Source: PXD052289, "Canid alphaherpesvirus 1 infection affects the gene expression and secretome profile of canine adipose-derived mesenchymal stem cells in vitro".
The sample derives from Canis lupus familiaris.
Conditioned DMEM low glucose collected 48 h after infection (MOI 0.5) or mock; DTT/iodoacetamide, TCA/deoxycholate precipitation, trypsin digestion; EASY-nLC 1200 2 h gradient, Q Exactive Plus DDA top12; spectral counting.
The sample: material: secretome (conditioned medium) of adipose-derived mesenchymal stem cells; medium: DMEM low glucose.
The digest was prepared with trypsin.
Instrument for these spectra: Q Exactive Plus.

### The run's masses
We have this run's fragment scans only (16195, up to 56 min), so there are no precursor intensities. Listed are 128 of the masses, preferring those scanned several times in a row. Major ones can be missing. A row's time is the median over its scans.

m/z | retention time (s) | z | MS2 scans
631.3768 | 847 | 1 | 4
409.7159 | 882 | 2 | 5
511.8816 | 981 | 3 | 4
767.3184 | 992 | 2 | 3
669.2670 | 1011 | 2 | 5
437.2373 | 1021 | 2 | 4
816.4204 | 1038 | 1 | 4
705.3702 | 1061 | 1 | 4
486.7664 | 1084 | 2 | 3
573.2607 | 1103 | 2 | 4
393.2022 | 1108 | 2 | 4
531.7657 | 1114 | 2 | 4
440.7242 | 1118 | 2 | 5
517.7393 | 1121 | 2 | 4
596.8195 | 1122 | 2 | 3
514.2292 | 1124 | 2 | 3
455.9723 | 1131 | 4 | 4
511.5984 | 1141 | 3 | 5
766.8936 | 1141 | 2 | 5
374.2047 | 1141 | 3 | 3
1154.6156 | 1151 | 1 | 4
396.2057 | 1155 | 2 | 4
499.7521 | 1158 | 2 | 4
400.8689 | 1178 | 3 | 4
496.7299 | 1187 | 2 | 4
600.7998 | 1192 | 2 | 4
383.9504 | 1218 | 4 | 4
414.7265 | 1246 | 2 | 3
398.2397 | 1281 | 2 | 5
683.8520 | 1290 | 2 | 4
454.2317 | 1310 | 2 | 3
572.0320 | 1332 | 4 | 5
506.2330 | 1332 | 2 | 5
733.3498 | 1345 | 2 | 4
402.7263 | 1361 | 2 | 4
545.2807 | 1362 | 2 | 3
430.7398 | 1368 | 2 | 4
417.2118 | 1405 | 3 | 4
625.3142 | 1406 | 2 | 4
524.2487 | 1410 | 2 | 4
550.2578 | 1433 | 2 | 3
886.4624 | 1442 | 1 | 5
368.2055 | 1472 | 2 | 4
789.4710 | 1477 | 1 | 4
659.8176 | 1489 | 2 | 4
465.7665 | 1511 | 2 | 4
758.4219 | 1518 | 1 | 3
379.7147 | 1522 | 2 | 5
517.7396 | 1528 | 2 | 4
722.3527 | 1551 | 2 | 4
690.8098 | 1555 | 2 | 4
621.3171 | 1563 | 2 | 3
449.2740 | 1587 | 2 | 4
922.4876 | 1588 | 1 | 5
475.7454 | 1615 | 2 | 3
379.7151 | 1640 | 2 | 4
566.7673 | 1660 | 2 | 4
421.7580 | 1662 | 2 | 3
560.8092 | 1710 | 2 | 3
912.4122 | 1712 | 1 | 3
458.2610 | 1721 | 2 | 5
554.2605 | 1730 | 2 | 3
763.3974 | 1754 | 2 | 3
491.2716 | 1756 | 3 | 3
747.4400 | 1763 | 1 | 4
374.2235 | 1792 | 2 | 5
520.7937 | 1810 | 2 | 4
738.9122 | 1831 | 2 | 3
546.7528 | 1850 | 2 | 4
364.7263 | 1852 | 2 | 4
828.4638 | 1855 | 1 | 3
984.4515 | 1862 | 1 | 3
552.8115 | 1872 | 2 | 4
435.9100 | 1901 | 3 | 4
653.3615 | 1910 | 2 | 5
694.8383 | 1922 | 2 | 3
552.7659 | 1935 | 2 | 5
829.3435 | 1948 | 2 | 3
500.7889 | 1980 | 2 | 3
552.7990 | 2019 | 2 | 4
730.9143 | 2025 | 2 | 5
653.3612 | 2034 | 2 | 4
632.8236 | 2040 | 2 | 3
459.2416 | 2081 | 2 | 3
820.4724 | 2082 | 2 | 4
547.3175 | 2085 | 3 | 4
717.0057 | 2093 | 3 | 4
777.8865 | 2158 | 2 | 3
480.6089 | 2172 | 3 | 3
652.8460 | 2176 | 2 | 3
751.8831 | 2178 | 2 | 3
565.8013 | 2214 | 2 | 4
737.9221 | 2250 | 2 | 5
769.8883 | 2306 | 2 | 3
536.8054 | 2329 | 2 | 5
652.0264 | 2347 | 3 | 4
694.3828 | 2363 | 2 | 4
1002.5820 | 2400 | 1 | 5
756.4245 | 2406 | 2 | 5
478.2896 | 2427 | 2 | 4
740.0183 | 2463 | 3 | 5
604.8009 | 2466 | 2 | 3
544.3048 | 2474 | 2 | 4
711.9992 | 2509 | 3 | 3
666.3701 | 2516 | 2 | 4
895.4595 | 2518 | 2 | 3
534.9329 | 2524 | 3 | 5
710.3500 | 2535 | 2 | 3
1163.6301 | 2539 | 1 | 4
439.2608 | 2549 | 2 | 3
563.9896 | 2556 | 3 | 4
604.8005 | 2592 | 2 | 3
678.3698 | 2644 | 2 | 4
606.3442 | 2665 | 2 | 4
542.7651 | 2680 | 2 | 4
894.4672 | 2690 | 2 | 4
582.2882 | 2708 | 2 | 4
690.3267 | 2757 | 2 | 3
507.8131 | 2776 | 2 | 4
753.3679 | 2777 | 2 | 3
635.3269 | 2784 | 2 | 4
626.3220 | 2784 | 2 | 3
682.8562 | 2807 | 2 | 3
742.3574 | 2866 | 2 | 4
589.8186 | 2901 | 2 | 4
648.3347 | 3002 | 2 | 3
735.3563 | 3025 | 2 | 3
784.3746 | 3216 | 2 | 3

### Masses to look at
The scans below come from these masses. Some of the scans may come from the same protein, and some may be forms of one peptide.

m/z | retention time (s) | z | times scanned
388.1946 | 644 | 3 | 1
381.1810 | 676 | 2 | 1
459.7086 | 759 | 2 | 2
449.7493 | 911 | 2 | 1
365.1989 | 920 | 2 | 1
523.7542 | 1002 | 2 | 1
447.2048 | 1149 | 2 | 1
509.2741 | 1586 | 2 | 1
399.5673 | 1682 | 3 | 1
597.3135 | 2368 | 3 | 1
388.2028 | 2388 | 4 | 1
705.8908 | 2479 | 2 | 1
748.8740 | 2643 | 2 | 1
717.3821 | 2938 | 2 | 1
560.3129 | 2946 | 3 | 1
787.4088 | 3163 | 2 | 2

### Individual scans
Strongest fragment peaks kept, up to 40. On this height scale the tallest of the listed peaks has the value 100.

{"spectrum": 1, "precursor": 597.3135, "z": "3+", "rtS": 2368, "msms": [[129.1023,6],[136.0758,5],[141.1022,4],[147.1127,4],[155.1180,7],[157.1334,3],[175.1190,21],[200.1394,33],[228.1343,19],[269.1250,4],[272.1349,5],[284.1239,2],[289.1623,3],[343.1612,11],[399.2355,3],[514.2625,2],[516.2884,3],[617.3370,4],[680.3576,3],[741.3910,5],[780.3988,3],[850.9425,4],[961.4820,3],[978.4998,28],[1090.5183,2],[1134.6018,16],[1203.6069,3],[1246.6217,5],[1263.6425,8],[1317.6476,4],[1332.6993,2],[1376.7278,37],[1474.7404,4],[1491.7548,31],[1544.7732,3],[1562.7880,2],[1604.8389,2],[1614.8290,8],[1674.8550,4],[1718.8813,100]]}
Top candidate: NLDIERPTYTNVNQL
Certainty: fair, 65%
Other candidates: something unlisted (speculative, 35%)
Protein: a variant or close relative of Tubulin alpha chain (LOC119866377, A0A8C0NXM2), if the peptide is right
Interpreted peaks: 136.0758 = imm(Y); 200.1394 = a2; 228.1343 = b2; 343.1612 = b3; 399.2355 = int(IER); 514.2625 = int(DIER); 741.3910 = b6; 1203.6069 = b10; 1317.6476 = b11; 1544.7732 = y13-H2O; 1562.7880 = y13

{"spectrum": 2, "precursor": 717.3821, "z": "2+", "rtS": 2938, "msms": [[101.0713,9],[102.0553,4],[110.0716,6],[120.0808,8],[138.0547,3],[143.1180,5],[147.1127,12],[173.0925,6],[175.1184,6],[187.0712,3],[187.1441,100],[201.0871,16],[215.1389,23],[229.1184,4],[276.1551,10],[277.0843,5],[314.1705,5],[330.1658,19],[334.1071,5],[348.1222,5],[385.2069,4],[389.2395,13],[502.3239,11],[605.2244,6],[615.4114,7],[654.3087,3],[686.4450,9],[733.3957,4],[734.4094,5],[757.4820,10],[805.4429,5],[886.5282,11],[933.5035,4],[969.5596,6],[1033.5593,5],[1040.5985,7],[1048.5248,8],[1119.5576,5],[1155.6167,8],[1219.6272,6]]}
Top candidate: TLDAM(ox)EAALLLEK
Certainty: firm, 99%
Protein: Ferritin light chain (FTL, Q53VB8)
Interpreted peaks: 102.0553 = imm(E); 147.1127 = y1; 173.0925 = int(EA-CO); 187.0712 = int(DA); 187.1441 = a2; 201.0871 = int(EA); 215.1389 = b2; 229.1184 = int(LD); 276.1551 = y2; 277.0843 = int(M(ox)E); 330.1658 = b3; 334.1071 = int(DAM(ox)); 348.1222 = int(AM(ox)E); 385.2069 = int(EAAL); 389.2395 = y3; 502.3239 = y4; 615.4114 = y5; 686.4450 = y6; 757.4820 = y7; 886.5282 = y8; 969.5596 = y9-CH4SO; 1033.5593 = y9; 1040.5985 = y10-CH4SO; 1219.6272 = y11

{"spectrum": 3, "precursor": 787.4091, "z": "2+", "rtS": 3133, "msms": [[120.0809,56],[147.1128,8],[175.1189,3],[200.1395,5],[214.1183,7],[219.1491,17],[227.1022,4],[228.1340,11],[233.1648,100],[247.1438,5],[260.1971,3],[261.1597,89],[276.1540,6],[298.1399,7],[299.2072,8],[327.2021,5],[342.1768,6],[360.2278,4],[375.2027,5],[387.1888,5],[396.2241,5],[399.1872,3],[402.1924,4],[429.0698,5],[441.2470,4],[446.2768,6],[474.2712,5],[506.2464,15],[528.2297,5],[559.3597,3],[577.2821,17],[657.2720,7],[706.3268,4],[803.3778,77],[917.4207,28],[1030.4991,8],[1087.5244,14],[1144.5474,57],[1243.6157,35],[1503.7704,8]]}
Top candidate: no confident match

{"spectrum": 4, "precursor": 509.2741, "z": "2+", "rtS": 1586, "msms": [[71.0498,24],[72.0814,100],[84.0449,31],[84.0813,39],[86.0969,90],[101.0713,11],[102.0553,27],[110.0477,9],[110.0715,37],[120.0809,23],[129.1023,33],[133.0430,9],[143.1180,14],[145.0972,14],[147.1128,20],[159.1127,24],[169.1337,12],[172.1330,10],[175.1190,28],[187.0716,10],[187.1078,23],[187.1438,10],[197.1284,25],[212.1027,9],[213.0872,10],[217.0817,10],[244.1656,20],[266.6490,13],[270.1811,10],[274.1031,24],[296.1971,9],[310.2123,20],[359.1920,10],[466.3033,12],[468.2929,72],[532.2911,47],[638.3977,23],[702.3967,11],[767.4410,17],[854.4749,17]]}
Top candidate: VSEGIPIM(ox)R
Certainty: firm, 99%
Protein: CD109 antigen (CD109, A0A5F4D8V4)
Interpreted peaks: 72.0814 = imm(V); 84.0449 = imm(E-H2O); 86.0969 = imm(L/I); 102.0553 = imm(E); 159.1127 = a2; 175.1190 = y1; 187.1078 = b2; 266.6490 = y4++; 274.1031 = int(SEG); 468.2929 = y4-CH4SO; 532.2911 = y4; 638.3977 = y6-CH4SO; 702.3967 = y6; 767.4410 = y7-CH4SO; 854.4749 = y8-CH4SO

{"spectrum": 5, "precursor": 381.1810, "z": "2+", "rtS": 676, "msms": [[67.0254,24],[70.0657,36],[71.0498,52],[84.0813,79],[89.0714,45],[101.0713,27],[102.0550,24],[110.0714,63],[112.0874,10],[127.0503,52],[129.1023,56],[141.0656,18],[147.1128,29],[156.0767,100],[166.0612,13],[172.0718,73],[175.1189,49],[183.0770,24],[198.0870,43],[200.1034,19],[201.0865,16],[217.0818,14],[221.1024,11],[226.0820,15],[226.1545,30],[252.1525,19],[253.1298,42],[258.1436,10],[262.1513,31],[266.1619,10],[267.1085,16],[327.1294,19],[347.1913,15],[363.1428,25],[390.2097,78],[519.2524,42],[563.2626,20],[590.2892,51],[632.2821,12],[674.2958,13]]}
Top candidate: GNAEQSR
Certainty: firm, 99%
Protein: Antithrombin-III (SERPINC1, P41361, Bos taurus), a common contaminant
Interpreted peaks: 101.0713 = imm(Q); 102.0550 = imm(E); 112.0874 = imm(R-NH3); 172.0718 = b2; 175.1189 = y1; 226.0820 = b3-NH3; 262.1513 = y2; 390.2097 = y3; 519.2524 = y4; 590.2892 = y5

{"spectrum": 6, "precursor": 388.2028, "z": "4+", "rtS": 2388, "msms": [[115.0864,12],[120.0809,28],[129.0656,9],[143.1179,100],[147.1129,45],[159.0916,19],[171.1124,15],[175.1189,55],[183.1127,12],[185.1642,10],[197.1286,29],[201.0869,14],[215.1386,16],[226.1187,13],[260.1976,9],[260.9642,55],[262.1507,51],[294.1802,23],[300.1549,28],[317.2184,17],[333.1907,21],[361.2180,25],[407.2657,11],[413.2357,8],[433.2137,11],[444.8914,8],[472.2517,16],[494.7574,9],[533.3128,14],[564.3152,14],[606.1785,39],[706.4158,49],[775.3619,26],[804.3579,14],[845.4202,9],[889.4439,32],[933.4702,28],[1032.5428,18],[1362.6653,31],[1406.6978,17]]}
Top candidate: no confident match

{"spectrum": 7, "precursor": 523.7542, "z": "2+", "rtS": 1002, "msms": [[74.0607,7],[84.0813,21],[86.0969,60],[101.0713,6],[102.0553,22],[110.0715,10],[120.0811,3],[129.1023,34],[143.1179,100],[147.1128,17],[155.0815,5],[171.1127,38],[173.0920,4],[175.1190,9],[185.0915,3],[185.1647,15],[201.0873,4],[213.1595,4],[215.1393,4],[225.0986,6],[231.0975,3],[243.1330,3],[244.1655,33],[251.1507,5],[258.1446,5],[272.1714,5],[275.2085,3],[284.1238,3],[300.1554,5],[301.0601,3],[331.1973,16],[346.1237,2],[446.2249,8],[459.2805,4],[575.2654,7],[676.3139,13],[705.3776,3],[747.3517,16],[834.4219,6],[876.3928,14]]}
Top candidate: GLEATEDSPK
Certainty: firm, 99%
Protein: Alanine--tRNA ligase (AARS1, A0A8P0TIT8)
Interpreted peaks: 74.0607 = imm(T); 84.0813 = imm(K-NH3); 86.0969 = imm(L/I); 102.0553 = imm(E); 129.1023 = y1-H2O; 143.1179 = a2; 147.1128 = y1; 155.0815 = int(AT-H2O); 171.1127 = b2; 173.0920 = int(AT); 185.0915 = int(SP); 201.0873 = int(EA); 215.1393 = int(LE-CO); 231.0975 = int(TE); 243.1330 = int(LE); 244.1655 = y2; 300.1554 = b3; 331.1973 = y3; 346.1237 = int(TED); 446.2249 = y4; 575.2654 = y5; 676.3139 = y6; 747.3517 = y7; 876.3928 = y8

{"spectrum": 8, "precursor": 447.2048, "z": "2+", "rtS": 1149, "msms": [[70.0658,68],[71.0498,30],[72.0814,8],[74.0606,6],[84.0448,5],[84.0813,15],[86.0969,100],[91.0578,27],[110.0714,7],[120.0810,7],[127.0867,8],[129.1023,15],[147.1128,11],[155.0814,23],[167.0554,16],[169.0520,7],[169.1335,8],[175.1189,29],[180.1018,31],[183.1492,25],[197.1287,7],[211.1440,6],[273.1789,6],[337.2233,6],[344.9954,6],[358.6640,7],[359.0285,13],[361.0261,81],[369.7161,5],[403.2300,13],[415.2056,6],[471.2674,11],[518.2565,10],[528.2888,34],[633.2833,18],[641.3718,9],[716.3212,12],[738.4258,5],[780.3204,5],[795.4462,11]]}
Top candidate: IM(ox)DDLDR
Certainty: fair, 65%
Other candidates: LM(ox)DDLDR (speculative, 35%)
Leucine and isoleucine cannot be told apart here.
Protein: Alanine--tRNA ligase (AARS1, A0A8P0TIT8)
Interpreted peaks, assuming the first: 86.0969 = imm(L/I); 175.1189 = y1; 197.1287 = b2-CH4SO; 403.2300 = y3; 415.2056 = precursor-CH4SO++; 518.2565 = y4; 633.2833 = y5; 716.3212 = y6-CH4SO; 780.3204 = y6

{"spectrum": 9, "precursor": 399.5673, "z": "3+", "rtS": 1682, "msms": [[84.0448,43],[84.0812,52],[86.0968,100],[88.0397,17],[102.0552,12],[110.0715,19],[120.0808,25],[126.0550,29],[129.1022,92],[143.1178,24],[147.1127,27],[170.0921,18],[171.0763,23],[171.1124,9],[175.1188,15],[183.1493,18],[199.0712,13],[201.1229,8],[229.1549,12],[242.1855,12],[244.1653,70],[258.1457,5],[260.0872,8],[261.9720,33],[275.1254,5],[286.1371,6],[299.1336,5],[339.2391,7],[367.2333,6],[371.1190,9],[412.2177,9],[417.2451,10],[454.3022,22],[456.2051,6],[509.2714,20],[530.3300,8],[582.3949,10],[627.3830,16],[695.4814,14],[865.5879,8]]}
Top candidate: ESDGILKPLPK
Certainty: firm, 99%
Protein: Alanine--tRNA ligase (AARS1, A0A8P0TIT8)
Interpreted peaks: 84.0448 = imm(E-H2O); 84.0812 = imm(K-NH3); 86.0968 = imm(L/I); 88.0397 = imm(D); 102.0552 = a1; 129.1022 = y1-H2O; 147.1127 = y1; 199.0712 = b2-H2O; 244.1653 = y2; 260.0872 = int(SDG); 286.1371 = int(DGI); 339.2391 = y3-H2O; 371.1190 = b4-H2O; 412.2177 = b8-NH3++; 454.3022 = y4; 582.3949 = y5; 695.4814 = y6; 865.5879 = y8

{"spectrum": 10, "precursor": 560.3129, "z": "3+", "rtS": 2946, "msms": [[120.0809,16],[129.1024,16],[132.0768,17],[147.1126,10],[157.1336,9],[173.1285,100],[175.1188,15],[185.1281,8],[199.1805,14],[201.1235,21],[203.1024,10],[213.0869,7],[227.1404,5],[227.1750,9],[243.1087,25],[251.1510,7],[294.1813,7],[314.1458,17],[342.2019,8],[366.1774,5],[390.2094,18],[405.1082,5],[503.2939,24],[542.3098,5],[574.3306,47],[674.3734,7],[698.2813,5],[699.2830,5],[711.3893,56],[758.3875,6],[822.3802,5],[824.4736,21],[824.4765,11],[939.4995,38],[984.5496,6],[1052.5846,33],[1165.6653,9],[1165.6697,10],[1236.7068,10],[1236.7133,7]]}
Top candidate: SLNQALLDLHALGSAR
Certainty: firm, 99%
Protein: Ferritin light chain (FTL, Q53VB8)
Interpreted peaks: 157.1336 = int(AL-CO); 173.1285 = a2; 175.1188 = y1; 185.1281 = int(AL); 199.1805 = int(LL-CO); 201.1235 = b2; 227.1750 = int(LL); 243.1087 = int(NQ); 251.1510 = int(LH); 314.1458 = int(NQA); 342.2019 = int(LLD); 366.1774 = int(DLH); 390.2094 = y4; 503.2939 = y5; 574.3306 = y6; 674.3734 = y13-NH3++; 711.3893 = y7; 824.4736 = y8; 939.4995 = y9; 1052.5846 = y10; 1165.6697 = y11; 1236.7068 = y12

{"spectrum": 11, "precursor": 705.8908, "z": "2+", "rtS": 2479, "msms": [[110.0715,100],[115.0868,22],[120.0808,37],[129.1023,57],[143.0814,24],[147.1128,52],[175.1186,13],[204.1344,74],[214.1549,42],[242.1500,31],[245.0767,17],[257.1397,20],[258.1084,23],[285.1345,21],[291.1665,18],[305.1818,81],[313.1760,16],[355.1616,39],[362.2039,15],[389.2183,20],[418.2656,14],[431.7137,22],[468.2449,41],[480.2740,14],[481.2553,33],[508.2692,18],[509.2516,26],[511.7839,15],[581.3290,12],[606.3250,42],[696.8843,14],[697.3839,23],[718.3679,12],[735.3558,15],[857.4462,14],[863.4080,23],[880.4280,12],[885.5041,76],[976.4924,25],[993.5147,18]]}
Top candidate: QLFHPEQLITGK
Certainty: firm, 99%
Protein: Tubulin alpha chain (LOC119866377, A0A8C0NXM2)
Interpreted peaks: 110.0715 = imm(H); 120.0808 = imm(F); 129.1023 = y1-H2O; 147.1128 = y1; 204.1344 = y2; 214.1549 = a2; 242.1500 = b2; 257.1397 = int(FH-CO); 285.1345 = int(FH); 305.1818 = y3; 355.1616 = int(PEQ); 389.2183 = b3; 418.2656 = y4; 431.7137 = b7-H2O++; 468.2449 = int(PEQL); 508.2692 = b4-H2O; 509.2516 = b4-NH3; 511.7839 = y9++; 581.3290 = int(PEQLI); 696.8843 = precursor-H2O++; 697.3839 = precursor-NH3++; 863.4080 = b7-NH3; 880.4280 = b7; 885.5041 = y8; 976.4924 = b8-NH3; 993.5147 = b8
Probably mixed in: AADETWEPFASGK, 2+, precursor 704.82. Ions: 143.0814 = b2; 258.1084 = b3; 291.1665 = y3; 362.2039 = y4; 606.3250 = y6

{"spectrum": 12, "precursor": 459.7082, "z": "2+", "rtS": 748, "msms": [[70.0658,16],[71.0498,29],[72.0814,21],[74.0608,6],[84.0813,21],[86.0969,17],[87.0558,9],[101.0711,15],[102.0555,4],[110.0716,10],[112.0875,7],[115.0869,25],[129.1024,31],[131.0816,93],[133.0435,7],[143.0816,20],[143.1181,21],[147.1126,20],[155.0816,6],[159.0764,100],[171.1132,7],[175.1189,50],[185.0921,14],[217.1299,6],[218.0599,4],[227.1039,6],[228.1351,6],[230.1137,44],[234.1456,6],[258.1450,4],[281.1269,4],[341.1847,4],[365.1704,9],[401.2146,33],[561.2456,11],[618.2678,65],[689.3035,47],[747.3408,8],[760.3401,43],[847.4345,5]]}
Top candidate: SAAAGC(cam)PER
Certainty: firm, 99%
Protein: Serine protease HTRA1 (HTRA1, A0A8C0RQ32)
Interpreted peaks: 70.0658 = imm(P); 102.0555 = imm(E); 112.0875 = imm(R-NH3); 115.0869 = int(AA-CO); 131.0816 = a2; 133.0435 = imm(C(cam)); 143.0816 = int(AA); 159.0764 = b2; 175.1189 = y1; 218.0599 = int(GC(cam)); 227.1039 = int(PE); 230.1137 = b3; 281.1269 = y4++; 401.2146 = y3; 561.2456 = y4; 618.2678 = y5; 689.3035 = y6; 760.3401 = y7

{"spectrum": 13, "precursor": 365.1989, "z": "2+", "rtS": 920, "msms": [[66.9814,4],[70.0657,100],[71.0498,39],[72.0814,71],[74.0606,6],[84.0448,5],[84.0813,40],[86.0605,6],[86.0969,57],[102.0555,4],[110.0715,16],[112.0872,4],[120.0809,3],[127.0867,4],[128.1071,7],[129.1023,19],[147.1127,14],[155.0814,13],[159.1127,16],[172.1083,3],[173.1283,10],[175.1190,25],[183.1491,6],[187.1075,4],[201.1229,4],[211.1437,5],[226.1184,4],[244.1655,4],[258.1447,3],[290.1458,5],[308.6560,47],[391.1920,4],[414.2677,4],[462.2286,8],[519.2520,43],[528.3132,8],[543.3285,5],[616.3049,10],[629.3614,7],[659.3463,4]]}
Top candidate: IPGATN(deam)R
Certainty: firm, 99%
Protein: Antithrombin-III (SERPINC1, P41361, Bos taurus), a common contaminant
Interpreted peaks: 70.0657 = imm(P); 74.0606 = imm(T); 86.0969 = imm(L/I); 112.0872 = imm(R-NH3); 127.0867 = int(PG-CO); 155.0814 = int(PG); 175.1190 = y1; 183.1491 = a2; 211.1437 = b2; 226.1184 = int(PGA); 290.1458 = y2; 308.6560 = y6++; 391.1920 = y3; 462.2286 = y4; 519.2520 = y5; 616.3049 = y6

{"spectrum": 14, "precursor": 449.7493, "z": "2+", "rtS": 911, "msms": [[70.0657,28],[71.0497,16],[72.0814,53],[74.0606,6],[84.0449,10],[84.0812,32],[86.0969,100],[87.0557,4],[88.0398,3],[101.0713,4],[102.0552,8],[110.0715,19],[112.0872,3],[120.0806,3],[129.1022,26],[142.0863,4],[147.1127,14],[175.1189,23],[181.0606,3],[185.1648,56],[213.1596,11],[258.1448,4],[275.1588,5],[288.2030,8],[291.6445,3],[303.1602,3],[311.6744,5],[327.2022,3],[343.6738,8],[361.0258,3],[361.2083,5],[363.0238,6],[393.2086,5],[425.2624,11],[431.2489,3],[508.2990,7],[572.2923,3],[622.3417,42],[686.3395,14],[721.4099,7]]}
Top candidate: LVNM(ox)HLR
Certainty: firm, 99%
Protein: Ferritin light chain (FTL, Q53VB8)
Interpreted peaks: 72.0814 = imm(V); 86.0969 = imm(L/I); 87.0557 = imm(N); 110.0715 = imm(H); 112.0872 = imm(R-NH3); 175.1189 = y1; 185.1648 = a2; 213.1596 = b2; 288.2030 = y2; 311.6744 = y5-CH4SO++; 327.2022 = b3; 343.6738 = y5++; 361.2083 = y6-CH4SO++; 393.2086 = y6++; 425.2624 = y3; 508.2990 = y4-CH4SO; 572.2923 = y4; 622.3417 = y5-CH4SO; 686.3395 = y5; 721.4099 = y6-CH4SO

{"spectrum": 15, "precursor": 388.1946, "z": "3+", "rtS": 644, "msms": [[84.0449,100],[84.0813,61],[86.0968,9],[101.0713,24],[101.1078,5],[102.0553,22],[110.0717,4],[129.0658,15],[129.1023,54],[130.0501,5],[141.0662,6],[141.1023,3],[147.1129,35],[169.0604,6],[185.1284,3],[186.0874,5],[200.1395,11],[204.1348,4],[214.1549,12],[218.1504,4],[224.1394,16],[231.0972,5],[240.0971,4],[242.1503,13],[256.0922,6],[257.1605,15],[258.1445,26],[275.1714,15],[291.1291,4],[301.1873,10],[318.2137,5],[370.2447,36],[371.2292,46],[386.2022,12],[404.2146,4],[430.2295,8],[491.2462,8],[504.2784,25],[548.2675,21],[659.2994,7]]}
Top candidate: KATEGQGSEQK
Certainty: firm, 99%
Protein: Antithrombin-III (SERPINC1, P41361, Bos taurus), a common contaminant
Interpreted peaks: 84.0449 = imm(E-H2O); 84.0813 = imm(K-NH3); 101.0713 = imm(Q); 101.1078 = a1; 102.0553 = imm(E); 129.1023 = y1-H2O; 147.1129 = y1; 200.1395 = b2; 257.1605 = y2-H2O; 258.1445 = y2-NH3; 275.1714 = y2; 301.1873 = b3; 386.2022 = y3-H2O; 404.2146 = y3; 430.2295 = b4; 491.2462 = y4; 548.2675 = y5; 659.2994 = y6-NH3

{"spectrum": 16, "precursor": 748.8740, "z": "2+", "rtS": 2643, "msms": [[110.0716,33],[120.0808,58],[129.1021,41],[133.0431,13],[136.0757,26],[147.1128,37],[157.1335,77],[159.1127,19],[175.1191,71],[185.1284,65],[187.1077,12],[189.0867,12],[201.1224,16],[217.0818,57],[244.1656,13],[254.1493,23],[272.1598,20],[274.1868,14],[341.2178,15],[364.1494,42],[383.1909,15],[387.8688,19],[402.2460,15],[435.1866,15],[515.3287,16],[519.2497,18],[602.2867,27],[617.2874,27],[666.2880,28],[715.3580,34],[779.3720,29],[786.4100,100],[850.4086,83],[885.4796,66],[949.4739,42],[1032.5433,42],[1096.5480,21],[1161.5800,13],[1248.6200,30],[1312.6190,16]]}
Top candidate: ALSEFVALM(ox)NTER
Certainty: firm, 99%
Protein: CD109 antigen (CD109, A0A5F4D8V4)
Interpreted peaks: 120.0808 = imm(F); 157.1335 = a2; 175.1191 = y1; 185.1284 = b2; 189.0867 = int(SE-CO); 201.1224 = int(LS); 217.0818 = int(SE); 244.1656 = a3; 254.1493 = b3-H2O; 272.1598 = b3; 364.1494 = int(SEF); 383.1909 = b4-H2O; 519.2497 = y4; 602.2867 = y5-CH4SO; 666.2880 = y5; 779.3720 = y6; 786.4100 = y7-CH4SO; 850.4086 = y7; 885.4796 = y8-CH4SO; 949.4739 = y8; 1032.5433 = y9-CH4SO; 1096.5480 = y9; 1248.6200 = y11-CH4SO; 1312.6190 = y11

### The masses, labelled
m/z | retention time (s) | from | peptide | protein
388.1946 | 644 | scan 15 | KATEGQGSEQK | SERPINC1 of Bos taurus, a contaminant
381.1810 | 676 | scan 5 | GNAEQSR | SERPINC1 of Bos taurus, a contaminant
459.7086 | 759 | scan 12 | SAAAGC(cam)PER | HTRA1
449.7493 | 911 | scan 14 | LVNM(ox)HLR | FTL
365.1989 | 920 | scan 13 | IPGATN(deam)R | SERPINC1 of Bos taurus, a contaminant
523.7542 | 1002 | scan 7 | GLEATEDSPK | AARS1
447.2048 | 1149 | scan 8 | IM(ox)DDLDR (I or L uncertain) | AARS1
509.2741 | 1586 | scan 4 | VSEGIPIM(ox)R | CD109
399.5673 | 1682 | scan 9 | ESDGILKPLPK | AARS1
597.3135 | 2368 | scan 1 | NLDIERPTYTNVNQL (uncertain) | a variant or close relative of Tubulin alpha chain (A0A8C0NXM2), if the peptide is right
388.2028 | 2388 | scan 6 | unlabelled | -
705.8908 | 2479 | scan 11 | QLFHPEQLITGK | Tubulin alpha chain (A0A8C0NXM2)
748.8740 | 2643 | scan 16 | ALSEFVALM(ox)NTER | CD109
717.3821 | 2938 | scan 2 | TLDAM(ox)EAALLLEK | FTL
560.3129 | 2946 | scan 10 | SLNQALLDLHALGSAR | FTL
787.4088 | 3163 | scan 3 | unlabelled | -

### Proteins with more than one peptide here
- Scans 2, 10 and 14: 3 peptides of Ferritin light chain (FTL, Q53VB8). These scans cover residues 20-26 and 93-121 of its 175 residues.
- Scans 4 and 16: 2 peptides of CD109 antigen (CD109, A0A5F4D8V4). These scans cover residues 1290-1298 and 1322-1334 of its 1577 residues.
- Scans 5, 13 and 15: 3 peptides of Antithrombin-III (SERPINC1, P41361, Bos taurus), a common contaminant. These scans cover residues 62-79 and 210-216 of its 465 residues.
- Scans 7, 8 and 9: 3 peptides of Alanine--tRNA ligase (AARS1, A0A8P0TIT8). These scans cover residues 225-235, 477-486 and 854-860 of its 997 residues.